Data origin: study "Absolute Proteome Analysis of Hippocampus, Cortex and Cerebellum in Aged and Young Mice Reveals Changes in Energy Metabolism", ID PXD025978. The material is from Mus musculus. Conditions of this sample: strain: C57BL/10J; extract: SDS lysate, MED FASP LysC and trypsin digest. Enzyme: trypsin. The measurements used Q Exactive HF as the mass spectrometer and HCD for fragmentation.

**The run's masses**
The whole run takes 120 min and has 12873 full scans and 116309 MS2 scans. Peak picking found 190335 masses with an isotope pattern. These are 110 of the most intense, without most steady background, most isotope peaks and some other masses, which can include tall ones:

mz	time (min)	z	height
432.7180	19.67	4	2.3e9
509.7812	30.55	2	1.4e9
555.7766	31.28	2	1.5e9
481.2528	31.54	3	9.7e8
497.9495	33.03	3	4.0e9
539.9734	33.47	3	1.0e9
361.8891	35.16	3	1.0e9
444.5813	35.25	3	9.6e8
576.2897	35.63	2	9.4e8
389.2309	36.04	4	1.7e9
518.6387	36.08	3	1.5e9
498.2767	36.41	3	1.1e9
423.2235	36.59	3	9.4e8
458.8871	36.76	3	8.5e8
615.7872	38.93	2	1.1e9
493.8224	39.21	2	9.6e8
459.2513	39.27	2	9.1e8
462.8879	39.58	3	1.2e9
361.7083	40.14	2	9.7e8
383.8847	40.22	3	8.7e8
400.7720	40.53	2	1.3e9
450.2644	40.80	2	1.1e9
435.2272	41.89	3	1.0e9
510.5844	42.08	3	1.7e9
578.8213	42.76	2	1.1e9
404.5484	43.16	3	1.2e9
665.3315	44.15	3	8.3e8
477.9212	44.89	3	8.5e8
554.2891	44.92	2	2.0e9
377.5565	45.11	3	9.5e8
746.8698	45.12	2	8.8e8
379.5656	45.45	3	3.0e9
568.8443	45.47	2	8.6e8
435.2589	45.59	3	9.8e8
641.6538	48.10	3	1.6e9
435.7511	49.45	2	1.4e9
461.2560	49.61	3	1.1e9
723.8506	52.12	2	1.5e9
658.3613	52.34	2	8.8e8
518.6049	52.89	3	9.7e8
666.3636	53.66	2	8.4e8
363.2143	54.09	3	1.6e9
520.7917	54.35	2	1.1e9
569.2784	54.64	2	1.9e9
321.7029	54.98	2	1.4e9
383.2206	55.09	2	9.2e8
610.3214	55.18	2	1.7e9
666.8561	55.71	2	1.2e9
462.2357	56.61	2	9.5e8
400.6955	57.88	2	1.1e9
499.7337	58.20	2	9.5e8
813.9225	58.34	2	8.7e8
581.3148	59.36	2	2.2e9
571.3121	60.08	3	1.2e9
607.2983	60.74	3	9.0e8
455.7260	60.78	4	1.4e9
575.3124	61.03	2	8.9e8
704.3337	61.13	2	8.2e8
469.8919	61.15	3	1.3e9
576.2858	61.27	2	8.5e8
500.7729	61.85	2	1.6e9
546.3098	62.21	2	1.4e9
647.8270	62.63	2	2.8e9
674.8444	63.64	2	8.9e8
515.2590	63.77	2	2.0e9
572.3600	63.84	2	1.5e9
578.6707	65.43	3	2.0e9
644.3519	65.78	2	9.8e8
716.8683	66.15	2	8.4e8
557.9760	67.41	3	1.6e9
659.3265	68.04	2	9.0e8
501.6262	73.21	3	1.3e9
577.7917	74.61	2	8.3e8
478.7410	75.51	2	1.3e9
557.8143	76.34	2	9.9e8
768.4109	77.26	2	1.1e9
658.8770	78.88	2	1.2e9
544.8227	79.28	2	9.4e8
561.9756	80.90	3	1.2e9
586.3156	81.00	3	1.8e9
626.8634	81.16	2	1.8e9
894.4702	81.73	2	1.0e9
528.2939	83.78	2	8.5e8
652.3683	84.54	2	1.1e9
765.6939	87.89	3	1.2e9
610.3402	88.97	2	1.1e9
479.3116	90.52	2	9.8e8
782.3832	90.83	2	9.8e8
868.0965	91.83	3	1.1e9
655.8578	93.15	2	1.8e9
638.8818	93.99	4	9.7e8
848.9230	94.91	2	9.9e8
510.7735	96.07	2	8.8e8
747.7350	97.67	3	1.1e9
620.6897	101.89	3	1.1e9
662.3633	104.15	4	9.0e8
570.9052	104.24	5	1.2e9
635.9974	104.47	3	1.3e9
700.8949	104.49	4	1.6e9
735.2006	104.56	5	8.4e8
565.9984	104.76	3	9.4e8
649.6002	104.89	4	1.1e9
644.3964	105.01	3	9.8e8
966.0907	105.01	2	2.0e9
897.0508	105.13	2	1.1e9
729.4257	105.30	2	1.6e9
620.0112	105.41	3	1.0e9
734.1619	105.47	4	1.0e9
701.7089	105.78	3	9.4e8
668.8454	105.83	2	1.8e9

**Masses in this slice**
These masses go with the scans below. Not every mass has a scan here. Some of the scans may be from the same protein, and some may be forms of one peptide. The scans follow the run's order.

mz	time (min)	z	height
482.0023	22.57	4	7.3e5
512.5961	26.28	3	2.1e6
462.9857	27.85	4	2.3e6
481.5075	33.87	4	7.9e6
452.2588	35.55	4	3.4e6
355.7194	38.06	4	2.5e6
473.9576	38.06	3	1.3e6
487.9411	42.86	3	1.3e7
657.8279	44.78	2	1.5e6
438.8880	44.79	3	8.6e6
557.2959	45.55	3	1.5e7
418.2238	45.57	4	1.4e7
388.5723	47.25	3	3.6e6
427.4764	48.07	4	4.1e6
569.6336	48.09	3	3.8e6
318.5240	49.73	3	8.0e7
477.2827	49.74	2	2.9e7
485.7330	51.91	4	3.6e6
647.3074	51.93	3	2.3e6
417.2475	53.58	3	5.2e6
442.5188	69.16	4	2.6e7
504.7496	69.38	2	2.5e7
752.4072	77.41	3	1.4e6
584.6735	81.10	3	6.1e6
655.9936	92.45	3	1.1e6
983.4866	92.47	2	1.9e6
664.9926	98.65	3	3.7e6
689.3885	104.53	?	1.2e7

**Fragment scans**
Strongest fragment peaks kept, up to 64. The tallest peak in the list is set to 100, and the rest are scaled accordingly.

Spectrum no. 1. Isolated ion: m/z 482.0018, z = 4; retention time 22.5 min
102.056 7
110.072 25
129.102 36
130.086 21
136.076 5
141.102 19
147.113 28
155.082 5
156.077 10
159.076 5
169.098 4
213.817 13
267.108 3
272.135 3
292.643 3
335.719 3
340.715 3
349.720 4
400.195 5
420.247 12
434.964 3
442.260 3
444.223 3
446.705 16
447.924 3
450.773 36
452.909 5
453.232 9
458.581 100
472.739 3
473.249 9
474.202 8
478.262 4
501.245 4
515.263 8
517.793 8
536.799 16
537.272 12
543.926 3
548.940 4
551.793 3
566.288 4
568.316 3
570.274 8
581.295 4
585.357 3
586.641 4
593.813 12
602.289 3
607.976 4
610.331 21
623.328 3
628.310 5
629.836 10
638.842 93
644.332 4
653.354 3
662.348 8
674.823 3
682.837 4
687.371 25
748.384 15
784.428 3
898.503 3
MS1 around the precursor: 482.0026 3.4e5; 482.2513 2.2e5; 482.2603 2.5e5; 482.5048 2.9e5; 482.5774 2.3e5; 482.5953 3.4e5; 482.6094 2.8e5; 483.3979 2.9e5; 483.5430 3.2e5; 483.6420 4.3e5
Potential peptides:
1) RDQTTSTTHINHISSVK: near certain, 99%
From: Protein FAM171B (Fam171b, Q14CH0)
Fragment assignments: 129.102 (y1-H2O), 147.113 (y1), 110.072 (immonium H), 610.331 (y11-NH3²⁺), 130.086 (y1-NH3), 420.247 (y4), 473.249 (a4), 517.793 (y9²⁺), 662.348 (y12²⁺), 400.195 (b3), 628.310 (b11²⁺), 501.245 (b4), 653.354 (y6-NH3), 784.428 (y7), 272.135 (b2), 568.316 (y10²⁺), 292.643 (b5-H2O²⁺), 602.289 (b5)

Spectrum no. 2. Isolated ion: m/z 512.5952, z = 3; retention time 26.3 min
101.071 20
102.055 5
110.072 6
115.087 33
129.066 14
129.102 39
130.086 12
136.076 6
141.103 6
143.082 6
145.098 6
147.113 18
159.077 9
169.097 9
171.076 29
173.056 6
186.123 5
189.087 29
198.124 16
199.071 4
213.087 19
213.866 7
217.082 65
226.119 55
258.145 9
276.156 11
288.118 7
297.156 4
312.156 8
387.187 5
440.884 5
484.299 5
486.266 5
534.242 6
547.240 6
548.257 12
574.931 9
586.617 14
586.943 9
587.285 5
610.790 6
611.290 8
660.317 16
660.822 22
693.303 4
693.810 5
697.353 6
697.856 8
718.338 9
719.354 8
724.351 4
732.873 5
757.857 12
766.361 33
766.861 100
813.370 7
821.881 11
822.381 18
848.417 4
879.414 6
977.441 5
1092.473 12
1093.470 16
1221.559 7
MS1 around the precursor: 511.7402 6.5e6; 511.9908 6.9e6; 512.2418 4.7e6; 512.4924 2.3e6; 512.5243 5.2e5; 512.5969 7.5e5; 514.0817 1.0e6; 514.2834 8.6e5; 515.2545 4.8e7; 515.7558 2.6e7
Potential peptides: unassigned
Seems to contain ions of: TDAPQPDVKDEEGKEEEK [z=4] - 147.113 (y1), 217.082 (b2), 276.156 (y2), 288.118 (b3), 534.242 (y4), 719.354 (y6), 977.441 (y8), 1092.473 (y9)

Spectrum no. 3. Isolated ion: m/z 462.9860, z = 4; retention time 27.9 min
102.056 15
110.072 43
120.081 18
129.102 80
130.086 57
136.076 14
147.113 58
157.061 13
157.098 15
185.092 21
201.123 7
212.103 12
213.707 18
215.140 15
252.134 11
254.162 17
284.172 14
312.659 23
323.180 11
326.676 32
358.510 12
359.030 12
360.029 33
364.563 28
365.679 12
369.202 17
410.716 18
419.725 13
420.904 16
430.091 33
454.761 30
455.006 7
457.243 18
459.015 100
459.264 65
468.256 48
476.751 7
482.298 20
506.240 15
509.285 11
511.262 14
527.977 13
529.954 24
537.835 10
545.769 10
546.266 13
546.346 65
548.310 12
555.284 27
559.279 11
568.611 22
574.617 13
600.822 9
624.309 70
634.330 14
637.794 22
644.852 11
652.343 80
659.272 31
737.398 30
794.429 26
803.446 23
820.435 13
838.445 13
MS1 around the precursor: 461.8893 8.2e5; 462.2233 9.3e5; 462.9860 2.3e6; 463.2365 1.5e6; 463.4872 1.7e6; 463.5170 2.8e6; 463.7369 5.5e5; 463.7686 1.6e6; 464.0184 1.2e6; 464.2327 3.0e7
Potential peptides:
1) PRPSADLTNSSAPSPSHK: near certain, 99%
From: Serine/threonine-protein kinase MARK2 (Mark2, Q05512)
Fragment assignments: 129.102 (y1-H2O), 652.343 (y6), 624.309 (b6), 147.113 (y1), 130.086 (y1-NH3), 468.256 (y4), 110.072 (immonium H), 326.676 (y6²⁺), 737.398 (b7), 555.284 (y5), 312.659 (b6²⁺), 185.092 (internal-PS), 410.716 (b8-H2O²⁺), 254.162 (b2), 369.202 (b7²⁺), 506.240 (y10²⁺), 157.098 (internal-PS-CO), 215.140 (internal-LT), 284.172 (y2), 511.262 (b10-H2O²⁺), 634.330 (y6-H2O), 820.435 (b8-H2O), 419.725 (b8²⁺), 838.445 (b8), 509.285 (b5), 476.751 (b9²⁺)

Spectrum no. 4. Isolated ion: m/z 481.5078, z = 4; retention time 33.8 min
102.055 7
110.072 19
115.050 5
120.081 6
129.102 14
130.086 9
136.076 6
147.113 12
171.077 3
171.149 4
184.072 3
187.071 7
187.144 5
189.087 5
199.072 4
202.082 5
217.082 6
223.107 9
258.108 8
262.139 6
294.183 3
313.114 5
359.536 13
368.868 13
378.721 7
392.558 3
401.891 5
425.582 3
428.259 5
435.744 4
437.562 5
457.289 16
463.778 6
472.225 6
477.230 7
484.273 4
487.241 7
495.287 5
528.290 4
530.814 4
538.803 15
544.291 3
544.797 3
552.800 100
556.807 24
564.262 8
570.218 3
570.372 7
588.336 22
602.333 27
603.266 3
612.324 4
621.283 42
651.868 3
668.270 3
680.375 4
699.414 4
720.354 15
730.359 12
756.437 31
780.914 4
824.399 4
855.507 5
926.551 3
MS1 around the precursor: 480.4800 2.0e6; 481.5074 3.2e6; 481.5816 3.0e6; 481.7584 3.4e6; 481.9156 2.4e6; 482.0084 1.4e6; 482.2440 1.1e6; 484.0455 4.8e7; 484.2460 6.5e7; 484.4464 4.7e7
Potential peptides:
1) DRVETLRPHVVGSGGTDK: near certain, 99%
From: Serine/threonine-protein kinase MARK2 (Mark2, Q05512)
Fragment assignments: 552.800 (b9²⁺), 621.283 (y7), 602.333 (b10²⁺), 110.072 (immonium H), 720.354 (y8), 129.102 (y1-H2O), 368.868 (b9³⁺), 147.113 (y1), 130.086 (y1-NH3), 564.262 (y6), 102.055 (immonium E), 477.230 (y5), 217.082 (internal-TD), 262.139 (y2), 115.050 (internal-GG), 202.082 (internal-GSG), 189.087 (internal-TD-CO), 401.891 (b10³⁺), 199.072 (internal-TD-H2O), 780.914 (b15²⁺), 484.273 (b8²⁺), 680.375 (b12²⁺), 435.744 (b7²⁺), 544.797 (b9-NH3²⁺ iso1), 184.072 (internal-GSG-H2O), 544.291 (b9-NH3²⁺), 651.868 (b11²⁺)

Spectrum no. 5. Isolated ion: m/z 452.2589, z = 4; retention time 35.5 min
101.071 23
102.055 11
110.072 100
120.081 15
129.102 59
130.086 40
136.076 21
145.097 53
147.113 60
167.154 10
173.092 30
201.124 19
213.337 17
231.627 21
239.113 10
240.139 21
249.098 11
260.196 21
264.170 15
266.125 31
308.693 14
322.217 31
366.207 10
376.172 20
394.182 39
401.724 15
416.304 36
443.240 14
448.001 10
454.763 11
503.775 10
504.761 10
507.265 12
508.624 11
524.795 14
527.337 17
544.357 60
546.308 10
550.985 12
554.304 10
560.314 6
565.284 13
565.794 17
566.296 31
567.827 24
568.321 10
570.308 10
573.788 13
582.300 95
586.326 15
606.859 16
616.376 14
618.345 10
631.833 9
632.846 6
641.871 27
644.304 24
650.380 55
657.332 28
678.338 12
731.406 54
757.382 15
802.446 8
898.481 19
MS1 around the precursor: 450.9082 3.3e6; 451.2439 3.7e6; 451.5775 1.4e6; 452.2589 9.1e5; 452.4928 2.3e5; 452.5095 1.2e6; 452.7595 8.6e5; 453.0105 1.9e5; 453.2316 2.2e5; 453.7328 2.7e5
Potential peptides:
1) HQQISGRLQDVQIRK: near certain, 99%
From: Intersectin-2 (Itsn2, Q9Z0R6)
Fragment assignments: 110.072 (immonium H), 582.300 (b10²⁺), 544.357 (y4), 147.113 (y1), 129.102 (y1-H2O), 650.380 (y11²⁺), 130.086 (y1-NH3), 394.182 (b3), 416.304 (y3), 322.217 (y5²⁺), 266.125 (b2), 641.871 (y11-NH3²⁺), 101.071 (immonium Q), 376.172 (b3-H2O), 201.124 (internal-IS), 527.337 (y4-NH3), 606.859 (y10²⁺), 264.170 (y4-NH3²⁺), 573.788 (b10-NH3²⁺), 507.265 (b4), 249.098 (b2-NH3), 448.001 (prec-NH3⁴⁺), 631.833 (b11²⁺)

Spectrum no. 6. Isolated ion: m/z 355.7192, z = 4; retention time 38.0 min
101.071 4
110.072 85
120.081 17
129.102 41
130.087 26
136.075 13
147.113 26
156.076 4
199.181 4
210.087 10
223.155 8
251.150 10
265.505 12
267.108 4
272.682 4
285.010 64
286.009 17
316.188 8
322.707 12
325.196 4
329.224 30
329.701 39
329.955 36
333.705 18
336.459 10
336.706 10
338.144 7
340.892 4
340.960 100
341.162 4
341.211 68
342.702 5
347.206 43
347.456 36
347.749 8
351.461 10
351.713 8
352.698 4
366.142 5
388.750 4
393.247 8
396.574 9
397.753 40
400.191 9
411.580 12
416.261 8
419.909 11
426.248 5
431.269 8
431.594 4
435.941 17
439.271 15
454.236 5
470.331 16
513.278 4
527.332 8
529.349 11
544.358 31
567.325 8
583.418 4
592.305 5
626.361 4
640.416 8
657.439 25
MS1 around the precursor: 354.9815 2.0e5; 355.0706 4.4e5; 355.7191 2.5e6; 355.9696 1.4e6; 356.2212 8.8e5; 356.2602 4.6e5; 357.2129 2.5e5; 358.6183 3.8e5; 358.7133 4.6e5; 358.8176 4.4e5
Potential peptides:
1) NERILHLLRQK: near certain, 99%
From: Ankyrin repeat domain 29 (Ankrd29, D3YVV3)
Fragment assignments: 110.072 (immonium H), 129.102 (y1-H2O), 397.753 (y6²⁺), 544.358 (y4), 329.224 (y5²⁺), 130.087 (y1-NH3), 147.113 (y1), 657.439 (y5), 435.941 (y10³⁺), 265.505 (y6³⁺), 351.461 (prec-NH3⁴⁺), 400.191 (b3), 431.269 (y3), 527.332 (y4-NH3), 351.713 (prec-NH3⁴⁺ iso1), 640.416 (y5-NH3), 272.682 (y4²⁺), 101.071 (immonium Q), 513.278 (b4), 340.892 (y8³⁺), 626.361 (b5)

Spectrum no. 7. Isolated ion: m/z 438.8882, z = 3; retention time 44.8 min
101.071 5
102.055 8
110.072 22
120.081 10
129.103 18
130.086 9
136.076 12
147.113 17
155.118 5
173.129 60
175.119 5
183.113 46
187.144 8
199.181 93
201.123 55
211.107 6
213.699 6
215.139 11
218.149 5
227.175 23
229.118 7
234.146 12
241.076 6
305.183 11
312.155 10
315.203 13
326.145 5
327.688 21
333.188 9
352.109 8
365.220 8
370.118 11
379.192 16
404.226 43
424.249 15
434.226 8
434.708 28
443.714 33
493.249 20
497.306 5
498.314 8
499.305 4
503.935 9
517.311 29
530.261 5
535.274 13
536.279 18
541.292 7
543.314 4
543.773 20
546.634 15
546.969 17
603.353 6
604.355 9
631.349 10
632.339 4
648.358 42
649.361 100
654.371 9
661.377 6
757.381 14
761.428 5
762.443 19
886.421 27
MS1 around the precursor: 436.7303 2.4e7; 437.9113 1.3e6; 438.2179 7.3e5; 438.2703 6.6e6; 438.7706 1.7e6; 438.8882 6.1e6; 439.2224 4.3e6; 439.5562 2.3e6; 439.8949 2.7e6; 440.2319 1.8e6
Potential peptides:
1) EVTVECHIAGTR: near certain, 99%
From: Sodium/potassium-transporting ATPase subunit beta-3 (Atp1b3, P97370)
Fragment assignments: 201.123 (a2), 404.226 (y4), 443.714 (y8²⁺), 517.311 (y5), 434.708 (y8-H2O²⁺), 886.421 (y8), 110.072 (immonium H), 327.688 (y6²⁺), 493.249 (y9²⁺), 543.773 (y10²⁺), 379.192 (y7²⁺), 757.381 (y7), 370.118 (internal-ECH), 312.155 (b3-H2O), 333.188 (y3), 654.371 (y6), 102.055 (a1), 352.109 (internal-ECH-H2O), 229.118 (b2), 211.107 (b2-H2O), 175.119 (y1)

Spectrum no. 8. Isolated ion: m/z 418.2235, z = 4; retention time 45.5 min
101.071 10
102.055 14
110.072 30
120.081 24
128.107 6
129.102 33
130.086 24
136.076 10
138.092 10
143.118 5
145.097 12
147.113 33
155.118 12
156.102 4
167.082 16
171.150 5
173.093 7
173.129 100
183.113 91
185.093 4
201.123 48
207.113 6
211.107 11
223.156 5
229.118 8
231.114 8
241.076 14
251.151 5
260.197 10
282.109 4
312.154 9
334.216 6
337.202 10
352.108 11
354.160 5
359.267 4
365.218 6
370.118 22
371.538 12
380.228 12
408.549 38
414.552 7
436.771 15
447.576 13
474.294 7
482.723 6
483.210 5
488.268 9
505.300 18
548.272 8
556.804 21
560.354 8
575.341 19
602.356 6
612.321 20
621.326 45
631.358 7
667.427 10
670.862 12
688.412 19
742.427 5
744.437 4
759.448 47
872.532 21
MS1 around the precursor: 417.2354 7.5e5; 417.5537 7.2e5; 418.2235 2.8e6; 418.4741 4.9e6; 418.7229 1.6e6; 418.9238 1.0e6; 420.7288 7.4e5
Relative to scan 7, this peptide measures about 355.22 Da heavier. Recurring here: that scan's b2. Shifted by that mass, divided by the ion's charge: scan 7's y3 to 688.412 (y6 here), y4 to 759.448 (y7 here), y5 to 872.532 (y8 here), y6²⁺ to 505.300 (y9²⁺ here), y7²⁺ to 556.804 (y10²⁺ here).
Potential peptides:
1) EVTVECHIAGTRNLK: near certain, 99%
From: Sodium/potassium-transporting ATPase subunit beta-3 (Atp1b3, P97370)
Fragment assignments: 201.123 (a2), 759.448 (y7), 621.326 (y11²⁺), 147.113 (y1), 129.102 (y1-H2O), 110.072 (immonium H), 130.086 (y1-NH3), 370.118 (internal-ECH), 872.532 (y8), 556.804 (y10²⁺), 612.321 (y11-H2O²⁺), 688.412 (y6), 505.300 (y9²⁺), 436.771 (y8²⁺), 241.076 (internal-CH), 102.055 (a1), 447.576 (y12³⁺), 371.538 (y10³⁺), 380.228 (y7²⁺), 670.862 (y12²⁺), 352.108 (internal-ECH-H2O), 211.107 (b2-H2O), 337.202 (y9³⁺), 260.197 (y2), 312.154 (b3-H2O), 229.118 (b2), 414.552 (y11³⁺), 223.156 (internal-HI-CO), 742.427 (y7-NH3), 251.151 (internal-HI), 354.160 (internal-CHI)

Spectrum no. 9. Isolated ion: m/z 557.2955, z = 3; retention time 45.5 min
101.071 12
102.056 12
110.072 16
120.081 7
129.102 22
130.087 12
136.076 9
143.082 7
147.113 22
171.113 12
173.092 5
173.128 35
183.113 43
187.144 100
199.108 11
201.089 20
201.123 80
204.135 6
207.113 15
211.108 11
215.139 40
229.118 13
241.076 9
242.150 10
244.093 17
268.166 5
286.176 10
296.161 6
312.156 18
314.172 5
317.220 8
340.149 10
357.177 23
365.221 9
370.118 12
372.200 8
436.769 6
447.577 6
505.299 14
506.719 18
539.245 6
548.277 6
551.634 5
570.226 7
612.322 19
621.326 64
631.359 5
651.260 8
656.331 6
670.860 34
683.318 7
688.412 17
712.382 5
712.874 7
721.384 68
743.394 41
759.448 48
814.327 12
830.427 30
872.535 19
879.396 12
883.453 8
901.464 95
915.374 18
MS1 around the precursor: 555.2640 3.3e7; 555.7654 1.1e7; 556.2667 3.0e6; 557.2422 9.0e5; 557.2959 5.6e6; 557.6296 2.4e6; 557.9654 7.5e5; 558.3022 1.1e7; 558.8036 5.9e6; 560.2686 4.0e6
The same neutral mass as scan 8, in a different charge state and at about the same time. Recurring here: scan 8's y6, y7, y8, y8²⁺, y9²⁺, y11²⁺, y12²⁺ and y12³⁺.
Potential peptides:
1) EVTVECHIAGTRNLK: near certain, 99%
From: Sodium/potassium-transporting ATPase subunit beta-3 (Atp1b3, P97370)
Fragment assignments: 201.123 (a2), 721.384 (y13²⁺), 621.326 (y11²⁺), 759.448 (y7), 670.860 (y12²⁺), 147.113 (y1), 129.102 (y1-H2O), 872.535 (y8), 612.322 (y11-H2O²⁺), 312.156 (b3-H2O), 688.412 (y6), 110.072 (immonium H), 505.299 (y9²⁺), 229.118 (b2), 370.118 (internal-ECH), 102.056 (a1), 130.087 (y1-NH3), 211.108 (b2-H2O), 242.150 (internal-IAG), 372.200 (internal-TRN), 712.874 (y13-NH3²⁺), 436.769 (y8²⁺), 447.577 (y12³⁺), 712.382 (y13-H2O²⁺)

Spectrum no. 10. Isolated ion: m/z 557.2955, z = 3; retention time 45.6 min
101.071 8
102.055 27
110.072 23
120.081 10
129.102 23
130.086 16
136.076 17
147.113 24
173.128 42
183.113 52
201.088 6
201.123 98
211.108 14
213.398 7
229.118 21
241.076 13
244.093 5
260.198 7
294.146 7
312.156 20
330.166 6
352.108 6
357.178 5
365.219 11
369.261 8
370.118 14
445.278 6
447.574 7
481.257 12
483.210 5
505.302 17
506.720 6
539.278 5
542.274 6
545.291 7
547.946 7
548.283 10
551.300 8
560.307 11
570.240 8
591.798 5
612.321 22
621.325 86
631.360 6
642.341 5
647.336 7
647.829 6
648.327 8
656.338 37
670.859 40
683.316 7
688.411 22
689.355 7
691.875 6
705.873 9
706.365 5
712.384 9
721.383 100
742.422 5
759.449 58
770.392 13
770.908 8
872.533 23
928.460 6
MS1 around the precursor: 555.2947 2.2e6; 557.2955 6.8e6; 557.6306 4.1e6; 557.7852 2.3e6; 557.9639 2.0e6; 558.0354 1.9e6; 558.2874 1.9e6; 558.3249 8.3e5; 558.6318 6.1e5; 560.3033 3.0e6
The same precursor as scan 9 and at about the same time. The peaks in common include that scan's y6, y7, y8, y9²⁺, y11²⁺, y12²⁺, y12³⁺ and y13²⁺.
Potential peptides:
1) EVTVECHIAGTRNLK: near certain, 99%
From: Sodium/potassium-transporting ATPase subunit beta-3 (Atp1b3, P97370)
Fragment assignments: 721.383 (y13²⁺), 201.123 (a2), 621.325 (y11²⁺), 759.449 (y7), 670.859 (y12²⁺), 102.055 (a1), 147.113 (y1), 110.072 (immonium H), 872.533 (y8), 129.102 (y1-H2O), 612.321 (y11-H2O²⁺), 688.411 (y6), 229.118 (b2), 312.156 (b3-H2O), 505.302 (y9²⁺), 130.086 (y1-NH3), 211.108 (b2-H2O), 370.118 (internal-ECH), 241.076 (internal-CH), 481.257 (y13³⁺), 712.384 (y13-H2O²⁺), 447.574 (y12³⁺), 260.198 (y2), 352.108 (internal-ECH-H2O), 330.166 (b3), 742.422 (y7-NH3)

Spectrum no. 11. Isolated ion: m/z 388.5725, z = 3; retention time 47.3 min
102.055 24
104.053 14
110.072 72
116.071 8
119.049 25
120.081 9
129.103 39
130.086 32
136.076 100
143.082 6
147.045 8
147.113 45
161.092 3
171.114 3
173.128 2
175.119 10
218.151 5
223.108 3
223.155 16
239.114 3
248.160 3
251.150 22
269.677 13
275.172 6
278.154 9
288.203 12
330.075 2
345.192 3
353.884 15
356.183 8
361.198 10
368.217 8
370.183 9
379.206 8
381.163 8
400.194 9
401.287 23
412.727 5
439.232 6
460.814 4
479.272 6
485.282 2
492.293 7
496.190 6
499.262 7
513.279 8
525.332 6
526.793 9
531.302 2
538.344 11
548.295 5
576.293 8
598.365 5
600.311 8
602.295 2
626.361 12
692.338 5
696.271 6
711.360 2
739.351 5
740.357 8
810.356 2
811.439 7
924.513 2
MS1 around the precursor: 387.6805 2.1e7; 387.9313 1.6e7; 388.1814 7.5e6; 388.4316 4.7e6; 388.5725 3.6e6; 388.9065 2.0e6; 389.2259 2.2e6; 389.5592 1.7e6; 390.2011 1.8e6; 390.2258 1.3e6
Relative to scan 6, the neutral mass is about 256.15 Da lighter. Shared peaks include that scan's b3, b4 and b5. Moved by the same mass, divided by the ion's charge: scan 6's y3 to 175.119 (y1 here), y4 to 288.203 (y2 here), y5 to 401.287 (y3 here), y6²⁺ to 269.677 (y4²⁺ here).
Potential peptides:
1) NERILHLLR: near certain, 99%
From: Ankyrin repeat domain 29 (Ankrd29, D3YVV3)
Fragment assignments: 110.072 (immonium H), 102.055 (immonium E), 401.287 (y3), 269.677 (y4²⁺), 288.203 (y2), 626.361 (b5), 538.344 (y4), 175.119 (y1), 400.194 (b3), 513.279 (b4), 525.332 (y8²⁺), 598.365 (a5), 460.814 (y7²⁺), 485.282 (a4)
Further peaks fit a co-eluting peptide: YSTHLHLAEDCMK [z=4] - 147.113 (y1), 278.154 (y2), 381.163 (y3), 496.190 (y4), 602.295 (b5), 696.271 (y6), 739.351 (b6)

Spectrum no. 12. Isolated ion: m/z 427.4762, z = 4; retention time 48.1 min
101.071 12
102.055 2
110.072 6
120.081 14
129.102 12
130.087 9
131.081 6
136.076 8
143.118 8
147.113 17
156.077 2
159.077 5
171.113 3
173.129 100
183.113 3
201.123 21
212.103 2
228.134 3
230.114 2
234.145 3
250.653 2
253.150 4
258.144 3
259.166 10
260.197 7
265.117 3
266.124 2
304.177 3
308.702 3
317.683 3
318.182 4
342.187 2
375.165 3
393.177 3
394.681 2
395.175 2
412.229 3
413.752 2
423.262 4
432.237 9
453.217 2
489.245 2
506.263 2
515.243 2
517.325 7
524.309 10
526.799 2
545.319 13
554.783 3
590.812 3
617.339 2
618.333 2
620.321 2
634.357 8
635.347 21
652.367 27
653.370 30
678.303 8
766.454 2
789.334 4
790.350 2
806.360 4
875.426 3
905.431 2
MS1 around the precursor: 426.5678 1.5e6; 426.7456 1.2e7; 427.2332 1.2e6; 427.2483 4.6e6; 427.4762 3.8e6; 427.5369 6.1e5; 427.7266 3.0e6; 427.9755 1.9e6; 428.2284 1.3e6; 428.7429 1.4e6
Potential peptides:
1) FRQIVSAVQYCHQK: near certain, 99%
From: Serine/threonine-protein kinase MARK2 (Mark2, Q05512) (or a close relative)
Fragment assignments: 147.113 (y1), 120.081 (immonium F), 545.319 (b4), 101.071 (immonium Q), 129.102 (y1-H2O), 432.237 (b3), 130.087 (y1-NH3), 136.076 (immonium Y), 678.303 (y5), 517.325 (a4), 110.072 (immonium H), 806.360 (y6), 789.334 (y6-NH3), 258.144 (y2-NH3), 304.177 (b2), 412.229 (y3), 905.431 (y7), 395.175 (y6-NH3²⁺), 453.217 (y7²⁺), 515.243 (y4)

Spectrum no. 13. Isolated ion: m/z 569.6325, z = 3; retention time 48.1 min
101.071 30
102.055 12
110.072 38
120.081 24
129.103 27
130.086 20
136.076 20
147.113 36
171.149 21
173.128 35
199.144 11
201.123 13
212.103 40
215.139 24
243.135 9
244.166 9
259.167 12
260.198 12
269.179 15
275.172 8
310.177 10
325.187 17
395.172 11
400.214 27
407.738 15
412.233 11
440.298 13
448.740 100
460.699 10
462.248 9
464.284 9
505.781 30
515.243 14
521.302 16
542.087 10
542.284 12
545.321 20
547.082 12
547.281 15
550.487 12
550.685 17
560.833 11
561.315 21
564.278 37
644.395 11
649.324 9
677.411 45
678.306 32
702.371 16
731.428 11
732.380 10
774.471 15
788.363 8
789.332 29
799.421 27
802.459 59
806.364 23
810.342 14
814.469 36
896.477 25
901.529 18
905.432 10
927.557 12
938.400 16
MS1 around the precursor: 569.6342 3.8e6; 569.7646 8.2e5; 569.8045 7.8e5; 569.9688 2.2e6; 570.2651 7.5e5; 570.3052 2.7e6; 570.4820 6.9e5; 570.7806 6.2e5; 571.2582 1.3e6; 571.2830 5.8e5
Same neutral mass as scan 12, at another charge and at about the same time. Shared peaks include scan 12's b4, y1, y3, y4, y5, y6 and y7.
Potential peptides:
1) FRQIVSAVQYCHQK: near certain, 99%
From: Serine/threonine-protein kinase MARK2 (Mark2, Q05512) (or a close relative)
Fragment assignments: 802.459 (b7), 110.072 (immonium H), 147.113 (y1), 678.306 (y5), 101.071 (immonium Q), 789.332 (y6-NH3), 129.103 (y1-H2O), 120.081 (immonium F), 806.364 (y6), 130.086 (y1-NH3), 136.076 (immonium Y), 545.321 (b4), 901.529 (b8), 515.243 (y4), 731.428 (b6), 395.172 (y6-NH3²⁺), 412.233 (y3), 644.395 (b5), 905.432 (y7), 275.172 (y2)

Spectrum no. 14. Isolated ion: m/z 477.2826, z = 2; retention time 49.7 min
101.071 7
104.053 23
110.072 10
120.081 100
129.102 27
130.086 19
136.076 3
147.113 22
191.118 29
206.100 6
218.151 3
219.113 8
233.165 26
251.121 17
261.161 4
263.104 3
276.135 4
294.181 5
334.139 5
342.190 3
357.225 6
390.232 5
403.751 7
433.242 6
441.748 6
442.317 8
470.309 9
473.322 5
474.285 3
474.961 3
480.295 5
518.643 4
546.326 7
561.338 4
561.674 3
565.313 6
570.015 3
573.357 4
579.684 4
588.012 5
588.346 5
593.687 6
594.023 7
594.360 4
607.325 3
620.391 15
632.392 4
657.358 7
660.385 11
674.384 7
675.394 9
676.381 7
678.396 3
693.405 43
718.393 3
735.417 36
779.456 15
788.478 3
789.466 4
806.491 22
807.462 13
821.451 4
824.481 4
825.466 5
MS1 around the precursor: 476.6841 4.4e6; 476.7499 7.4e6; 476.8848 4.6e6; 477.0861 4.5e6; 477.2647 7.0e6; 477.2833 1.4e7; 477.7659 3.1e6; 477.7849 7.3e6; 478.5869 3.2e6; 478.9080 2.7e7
Potential peptides:
1) FLGRVSFK: near certain, 99%
From: Sodium/potassium-transporting ATPase subunit beta-3 (Atp1b3, P97370)
Fragment assignments: 120.081 (immonium F), 693.405 (y6), 129.102 (y1-H2O), 233.165 (a2), 147.113 (y1), 806.491 (y7), 130.086 (y1-NH3), 779.456 (a7), 807.462 (b7), 660.385 (b6), 675.394 (y6-H2O), 676.381 (y6-NH3), 403.751 (y7²⁺), 294.181 (y2), 573.357 (b5), 789.466 (y7-NH3), 261.161 (b2), 632.392 (a6), 474.285 (b4), 788.478 (y7-H2O)

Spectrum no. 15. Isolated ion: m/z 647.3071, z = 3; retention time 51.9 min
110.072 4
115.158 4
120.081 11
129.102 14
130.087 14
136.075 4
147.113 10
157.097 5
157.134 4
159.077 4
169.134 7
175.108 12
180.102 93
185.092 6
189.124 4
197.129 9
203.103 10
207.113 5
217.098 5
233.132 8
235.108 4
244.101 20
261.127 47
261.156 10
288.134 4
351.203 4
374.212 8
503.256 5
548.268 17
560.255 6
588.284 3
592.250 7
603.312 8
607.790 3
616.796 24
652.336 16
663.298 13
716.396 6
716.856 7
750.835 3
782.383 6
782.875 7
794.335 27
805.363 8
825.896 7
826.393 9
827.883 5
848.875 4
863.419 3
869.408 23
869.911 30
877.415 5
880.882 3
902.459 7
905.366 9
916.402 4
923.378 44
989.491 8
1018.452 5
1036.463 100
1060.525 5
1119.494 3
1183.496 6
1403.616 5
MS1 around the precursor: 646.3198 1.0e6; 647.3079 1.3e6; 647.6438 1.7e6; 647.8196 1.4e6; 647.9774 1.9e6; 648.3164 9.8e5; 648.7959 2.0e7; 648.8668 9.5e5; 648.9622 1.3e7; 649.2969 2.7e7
Potential peptides:
1) TTSSMEPNEMMREIRK: very likely, 90%
From: Serine/threonine-protein kinase MARK2 (Mark2, Q05512)
Fragment assignments: 869.911 (y14²⁺ iso1), 869.408 (y14²⁺), 652.336 (y10²⁺), 129.102 (y1-H2O), 130.087 (y1-NH3), 175.108 (a2), 147.113 (y1), 203.103 (b2), 826.393 (y13²⁺ iso1), 825.896 (y13²⁺), 716.856 (y11²⁺), 782.383 (y12²⁺), 185.092 (b2-H2O)

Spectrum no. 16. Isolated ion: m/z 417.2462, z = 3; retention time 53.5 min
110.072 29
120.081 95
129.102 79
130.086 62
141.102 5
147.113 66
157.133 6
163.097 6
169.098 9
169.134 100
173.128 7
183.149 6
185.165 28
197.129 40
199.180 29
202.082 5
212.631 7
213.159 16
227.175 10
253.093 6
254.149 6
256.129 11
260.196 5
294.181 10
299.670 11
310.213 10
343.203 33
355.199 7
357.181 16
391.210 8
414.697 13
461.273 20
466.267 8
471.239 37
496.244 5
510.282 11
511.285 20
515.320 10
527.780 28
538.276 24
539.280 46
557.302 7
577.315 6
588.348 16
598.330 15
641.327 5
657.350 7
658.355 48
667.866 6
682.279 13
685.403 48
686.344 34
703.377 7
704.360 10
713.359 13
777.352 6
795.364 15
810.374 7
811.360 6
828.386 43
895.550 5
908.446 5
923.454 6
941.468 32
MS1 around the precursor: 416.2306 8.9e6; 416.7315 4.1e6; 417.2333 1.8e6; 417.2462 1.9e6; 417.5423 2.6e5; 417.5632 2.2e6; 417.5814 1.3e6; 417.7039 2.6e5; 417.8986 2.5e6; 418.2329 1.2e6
Potential peptides:
1) VPASPLPGLDRK: very likely, 90%
From: Serine/threonine-protein kinase MARK2 (Mark2, Q05512)
Fragment assignments: 169.134 (a2), 129.102 (y1-H2O), 147.113 (y1), 130.086 (y1-NH3), 685.403 (y6), 197.129 (b2), 343.203 (y6²⁺), 588.348 (y5), 256.129 (internal-PAS), 466.267 (internal-PASPL), 355.199 (b4)

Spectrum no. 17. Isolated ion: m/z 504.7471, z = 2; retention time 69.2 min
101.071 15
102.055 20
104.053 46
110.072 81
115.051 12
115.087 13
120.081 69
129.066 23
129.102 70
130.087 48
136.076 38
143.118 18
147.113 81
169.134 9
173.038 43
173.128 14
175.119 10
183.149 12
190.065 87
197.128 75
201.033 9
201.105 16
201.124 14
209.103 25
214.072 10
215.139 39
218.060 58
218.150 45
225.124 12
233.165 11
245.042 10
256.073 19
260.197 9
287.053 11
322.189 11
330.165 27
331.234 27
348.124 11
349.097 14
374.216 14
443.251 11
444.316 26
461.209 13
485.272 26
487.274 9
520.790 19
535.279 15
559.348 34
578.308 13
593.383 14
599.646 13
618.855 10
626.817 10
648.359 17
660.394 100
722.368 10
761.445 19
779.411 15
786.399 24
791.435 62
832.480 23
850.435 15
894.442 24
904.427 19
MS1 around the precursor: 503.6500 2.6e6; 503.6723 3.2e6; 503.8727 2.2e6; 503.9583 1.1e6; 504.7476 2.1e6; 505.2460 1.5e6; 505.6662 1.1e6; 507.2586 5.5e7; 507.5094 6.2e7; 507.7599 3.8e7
Potential peptides:
1) NCMTDLLAK: near certain, 99%
From: Receptor expression-enhancing protein (Reep5, G3X8R0)
Fragment assignments: 660.394 (y6), 190.065 (a2), 147.113 (y1), 129.102 (y1-H2O), 791.435 (y7), 218.060 (b2), 130.087 (y1-NH3), 104.053 (immonium M), 218.150 (y2), 559.348 (y5), 330.165 (internal-TDL), 331.234 (y3), 444.316 (y4), 894.442 (y8), 201.124 (y2-NH3), 349.097 (b3), 461.209 (internal-MTDL), 348.124 (internal-MTD), 443.251 (internal-TDLL), 322.189 (y6-NH3²⁺), 201.033 (b2-NH3)

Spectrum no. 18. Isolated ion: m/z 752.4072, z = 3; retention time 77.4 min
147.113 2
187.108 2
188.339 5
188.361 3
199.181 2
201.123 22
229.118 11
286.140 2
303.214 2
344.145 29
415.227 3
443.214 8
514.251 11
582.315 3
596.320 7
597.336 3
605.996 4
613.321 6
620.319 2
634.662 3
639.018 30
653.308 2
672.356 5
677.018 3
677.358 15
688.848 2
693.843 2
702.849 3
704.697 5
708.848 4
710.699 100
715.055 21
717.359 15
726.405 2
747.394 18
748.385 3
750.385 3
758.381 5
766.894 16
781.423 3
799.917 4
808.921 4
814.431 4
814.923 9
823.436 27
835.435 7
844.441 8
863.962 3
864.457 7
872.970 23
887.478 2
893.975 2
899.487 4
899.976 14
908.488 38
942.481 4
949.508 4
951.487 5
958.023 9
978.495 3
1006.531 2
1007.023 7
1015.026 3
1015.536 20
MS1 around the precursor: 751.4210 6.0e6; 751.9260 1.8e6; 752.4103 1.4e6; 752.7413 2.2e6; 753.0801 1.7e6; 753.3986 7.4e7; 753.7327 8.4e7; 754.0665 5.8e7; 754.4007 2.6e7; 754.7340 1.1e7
Potential peptides:
1) LIPGNEVQRGEPEALYAAVTK: toss-up, 60%
From: Intersectin-2 (Itsn2, Q9Z0R6), if the peptide is right
Fragment assignments: 201.123 (y4-NH3²⁺), 766.894 (y14²⁺), 596.320 (y11²⁺), 758.381 (y14-NH3²⁺), 677.018 (y19³⁺), 1015.026 (y19²⁺), 199.181 (a2), 147.113 (y1)

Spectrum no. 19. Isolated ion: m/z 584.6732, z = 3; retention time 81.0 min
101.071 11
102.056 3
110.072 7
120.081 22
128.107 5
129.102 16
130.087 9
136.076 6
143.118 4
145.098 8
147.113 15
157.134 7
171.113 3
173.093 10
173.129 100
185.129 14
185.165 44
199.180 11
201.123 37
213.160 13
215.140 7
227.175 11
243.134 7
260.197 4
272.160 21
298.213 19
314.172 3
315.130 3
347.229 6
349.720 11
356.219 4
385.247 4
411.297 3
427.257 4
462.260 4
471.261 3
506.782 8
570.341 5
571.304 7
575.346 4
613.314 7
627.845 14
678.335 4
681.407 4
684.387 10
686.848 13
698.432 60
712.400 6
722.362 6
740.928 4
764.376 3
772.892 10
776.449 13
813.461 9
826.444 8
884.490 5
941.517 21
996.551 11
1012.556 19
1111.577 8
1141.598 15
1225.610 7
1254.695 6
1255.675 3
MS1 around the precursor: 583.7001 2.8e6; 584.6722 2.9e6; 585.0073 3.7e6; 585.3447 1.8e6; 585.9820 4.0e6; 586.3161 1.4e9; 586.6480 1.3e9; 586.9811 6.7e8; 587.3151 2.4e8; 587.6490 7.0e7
Potential peptides:
1) TVALLLEAGADPALRNK: near certain, 99%
From: Ankyrin repeat domain 29 (Ankrd29, D3YVV3)
Fragment assignments: 173.129 (a2), 698.432 (y6), 201.123 (b2), 272.160 (b3), 941.517 (y9), 1012.556 (y10), 298.213 (internal-ALL), 129.102 (y1-H2O), 147.113 (y1), 1141.598 (y11), 627.845 (y12²⁺), 185.129 (internal-AL), 776.449 (y15²⁺), 349.720 (y6²⁺), 227.175 (internal-LL), 199.180 (internal-LL-CO), 684.387 (y13²⁺), 813.461 (y7), 130.087 (y1-NH3), 506.782 (y10²⁺), 571.304 (y11²⁺), 215.140 (internal-LE-CO), 157.134 (internal-AL-CO), 243.134 (internal-LE), 884.490 (y8), 385.247 (b4), 143.118 (internal-VA-CO), 427.257 (internal-LLEA), 462.260 (y9-H2O²⁺), 740.928 (y14²⁺), 681.407 (y6-NH3), 356.219 (internal-LLE), 102.056 (immonium E), 314.172 (internal-LEA), 315.130 (internal-AGAD), 411.297 (internal-ALLL), 171.113 (internal-VA), 471.261 (y9²⁺)

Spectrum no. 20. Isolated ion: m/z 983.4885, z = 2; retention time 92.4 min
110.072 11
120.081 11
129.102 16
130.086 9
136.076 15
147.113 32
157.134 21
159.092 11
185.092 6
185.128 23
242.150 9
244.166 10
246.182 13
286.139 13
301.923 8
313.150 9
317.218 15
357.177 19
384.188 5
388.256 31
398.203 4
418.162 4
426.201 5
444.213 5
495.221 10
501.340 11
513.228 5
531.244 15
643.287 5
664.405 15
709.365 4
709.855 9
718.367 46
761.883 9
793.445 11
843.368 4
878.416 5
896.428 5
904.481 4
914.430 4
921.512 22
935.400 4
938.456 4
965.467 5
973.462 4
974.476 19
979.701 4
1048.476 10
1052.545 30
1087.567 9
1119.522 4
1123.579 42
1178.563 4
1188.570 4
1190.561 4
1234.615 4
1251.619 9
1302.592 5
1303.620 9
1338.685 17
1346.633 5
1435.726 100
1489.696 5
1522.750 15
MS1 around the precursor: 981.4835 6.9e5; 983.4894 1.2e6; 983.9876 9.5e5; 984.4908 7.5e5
Potential peptides:
1) ALGDSSPSQAMQEYIAAVK: near certain, 99%
From: Acyl-CoA-binding domain-containing protein 6 (Acbd6, Q9D061)
Fragment assignments: 1435.726 (y13), 718.367 (y13²⁺), 1123.579 (y10), 147.113 (y1), 388.256 (y4), 1052.545 (y9), 185.128 (b2), 921.512 (y8), 157.134 (a2), 357.177 (b4), 974.476 (prec-H2O²⁺), 129.102 (y1-H2O), 1522.750 (y14), 317.218 (y3), 136.076 (immonium Y), 664.405 (y6), 531.244 (b6), 286.139 (internal-LGD), 246.182 (y2), 501.340 (y5), 793.445 (y7), 130.086 (y1-NH3), 242.150 (b3), 313.150 (internal-PSQ), 709.855 (y13-NH3²⁺), 761.883 (y14²⁺), 185.092 (internal-SP), 513.228 (b6-H2O), 384.188 (internal-PSQA), 426.201 (b5-H2O), 643.287 (internal-PSQAMQ), 444.213 (b5), 914.430 (b10), 904.481 (y8-NH3), 1234.615 (y11-NH3), 709.365 (y13-H2O²⁺)

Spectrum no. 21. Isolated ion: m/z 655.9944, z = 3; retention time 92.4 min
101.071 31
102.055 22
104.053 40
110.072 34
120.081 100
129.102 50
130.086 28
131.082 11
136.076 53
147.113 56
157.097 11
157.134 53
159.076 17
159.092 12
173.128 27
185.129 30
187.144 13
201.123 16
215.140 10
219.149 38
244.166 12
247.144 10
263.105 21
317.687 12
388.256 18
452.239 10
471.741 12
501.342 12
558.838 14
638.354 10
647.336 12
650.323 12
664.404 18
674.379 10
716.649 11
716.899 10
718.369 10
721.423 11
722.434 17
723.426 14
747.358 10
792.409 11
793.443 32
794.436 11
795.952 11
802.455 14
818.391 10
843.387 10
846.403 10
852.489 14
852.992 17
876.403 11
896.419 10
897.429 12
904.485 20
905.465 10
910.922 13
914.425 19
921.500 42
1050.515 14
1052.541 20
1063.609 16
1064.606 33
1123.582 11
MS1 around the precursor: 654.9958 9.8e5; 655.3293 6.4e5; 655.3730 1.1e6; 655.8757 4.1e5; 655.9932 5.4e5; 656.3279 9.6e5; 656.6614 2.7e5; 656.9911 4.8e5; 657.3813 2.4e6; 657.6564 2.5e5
Same neutral mass as scan 20, at another charge and at about the same time. Recurring here: scan 20's y4, y5, y6, y7, y8, y9, y10 and y13²⁺.
Potential peptides:
1) ALGDSSPSQAMQEYIAAVK: near certain, 99%
From: Acyl-CoA-binding domain-containing protein 6 (Acbd6, Q9D061)
Fragment assignments: 147.113 (y1), 136.076 (immonium Y), 157.134 (a2), 129.102 (y1-H2O), 921.500 (y8), 104.053 (immonium M), 793.443 (y7), 101.071 (immonium Q), 185.129 (b2), 130.086 (y1-NH3), 102.055 (immonium E), 904.485 (y8-NH3), 1052.541 (y9), 914.425 (b10), 388.256 (y4), 664.404 (y6), 650.323 (prec-NH3³⁺), 501.342 (y5), 1123.582 (y10), 896.419 (b10-H2O), 718.369 (y13²⁺), 843.387 (b9)

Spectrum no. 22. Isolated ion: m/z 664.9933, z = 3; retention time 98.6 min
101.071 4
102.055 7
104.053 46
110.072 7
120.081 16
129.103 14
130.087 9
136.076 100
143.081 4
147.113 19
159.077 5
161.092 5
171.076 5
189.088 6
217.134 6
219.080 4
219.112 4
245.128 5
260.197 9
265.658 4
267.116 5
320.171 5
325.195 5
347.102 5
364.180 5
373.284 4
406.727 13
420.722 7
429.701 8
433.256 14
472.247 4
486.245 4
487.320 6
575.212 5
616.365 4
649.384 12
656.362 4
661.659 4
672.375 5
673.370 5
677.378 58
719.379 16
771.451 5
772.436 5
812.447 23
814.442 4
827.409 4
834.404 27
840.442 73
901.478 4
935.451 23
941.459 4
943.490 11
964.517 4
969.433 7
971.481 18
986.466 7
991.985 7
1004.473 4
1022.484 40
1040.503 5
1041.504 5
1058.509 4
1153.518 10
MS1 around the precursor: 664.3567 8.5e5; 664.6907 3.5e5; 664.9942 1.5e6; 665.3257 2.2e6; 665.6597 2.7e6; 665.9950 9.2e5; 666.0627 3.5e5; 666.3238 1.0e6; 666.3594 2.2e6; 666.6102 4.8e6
Potential peptides:
1) YRIPFYMSTDCENLLK: near certain, 99%
From: Serine/threonine-protein kinase MARK2 (Mark2, Q05512) (or a close relative)
Fragment assignments: 136.076 (immonium Y), 840.442 (b6), 677.378 (b5), 104.053 (immonium M), 1022.484 (y9), 834.404 (y7), 812.447 (a6), 935.451 (y8), 147.113 (y1), 971.481 (b7), 719.379 (y6), 120.081 (immonium F), 129.103 (y1-H2O), 433.256 (b3), 649.384 (a5), 943.490 (a7), 1153.518 (y10), 130.087 (y1-NH3), 260.197 (y2), 102.055 (immonium E), 420.722 (b6²⁺), 487.320 (y4), 189.088 (internal-ST), 217.134 (b3²⁺), 161.092 (internal-ST-CO), 320.171 (b2), 171.076 (internal-ST-H2O), 1041.504 (b8-H2O iso1), 245.128 (internal-PF), 1040.503 (b8-H2O), 347.102 (internal-CEN), 373.284 (y3), 486.245 (b7²⁺), 616.365 (y5), 1058.509 (b8), 1004.473 (y9-H2O), 265.658 (b4²⁺), 219.080 (internal-MS)

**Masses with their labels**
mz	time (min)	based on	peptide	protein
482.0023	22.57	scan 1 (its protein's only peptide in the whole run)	RDQTTSTTHINHISSVK	Fam171b (rests on one peptide)
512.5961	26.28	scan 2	unlabelled	-
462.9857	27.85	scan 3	PRPSADLTNSSAPSPSHK	Mark2
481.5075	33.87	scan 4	DRVETLRPHVVGSGGTDK	Mark2
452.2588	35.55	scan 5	HQQISGRLQDVQIRK	Itsn2
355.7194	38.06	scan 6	NERILHLLRQK	Ankrd29
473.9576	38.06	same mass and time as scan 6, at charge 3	NERILHLLRQK	Ankrd29
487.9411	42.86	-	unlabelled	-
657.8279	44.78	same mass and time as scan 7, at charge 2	EVTVECHIAGTR	Atp1b3
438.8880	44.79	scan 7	EVTVECHIAGTR	Atp1b3
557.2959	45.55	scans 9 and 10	EVTVECHIAGTRNLK	Atp1b3
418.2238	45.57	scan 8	EVTVECHIAGTRNLK	Atp1b3
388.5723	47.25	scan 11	NERILHLLR	Ankrd29
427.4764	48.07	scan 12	FRQIVSAVQYCHQK	Mark2 (or a close relative)
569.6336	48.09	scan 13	FRQIVSAVQYCHQK	Mark2 (or a close relative)
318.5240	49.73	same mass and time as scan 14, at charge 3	FLGRVSFK	Atp1b3
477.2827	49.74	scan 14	FLGRVSFK	Atp1b3
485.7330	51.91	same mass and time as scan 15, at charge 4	TTSSMEPNEMMREIRK	Mark2
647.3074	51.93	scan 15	TTSSMEPNEMMREIRK	Mark2
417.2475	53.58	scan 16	VPASPLPGLDRK	Mark2
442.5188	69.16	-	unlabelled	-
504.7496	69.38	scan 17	NCMTDLLAK	Reep5
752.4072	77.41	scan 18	LIPGNEVQRGEPEALYAAVTK (uncertain)	Itsn2, if the peptide is right
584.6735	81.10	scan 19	TVALLLEAGADPALRNK	Ankrd29
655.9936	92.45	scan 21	ALGDSSPSQAMQEYIAAVK	Acbd6
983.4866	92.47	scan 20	ALGDSSPSQAMQEYIAAVK	Acbd6
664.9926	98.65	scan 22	YRIPFYMSTDCENLLK	Mark2 (or a close relative)
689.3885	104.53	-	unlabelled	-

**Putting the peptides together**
- Scans 3, 4, 12, 13, 15, 16 and 22: 6 peptides of Serine/threonine-protein kinase MARK2 (Mark2, Q05512). These scans cover residues 156-169, 267-282, 377-394, 450-461, 651-668 and 689-704 of its 776 residues. 2 of the peptides could also come from a close relative.
- Scans 6, 11 and 19: 3 peptides of Ankyrin repeat domain 29 (Ankrd29, D3YVV3). These scans cover residues 258-274 and 285-295 of its 309 residues.
- Scans 7, 8, 9, 10 and 14: 3 peptides of Sodium/potassium-transporting ATPase subunit beta-3 (Atp1b3, P97370). These scans cover residues 244-258 and 266-273 of its 278 residues.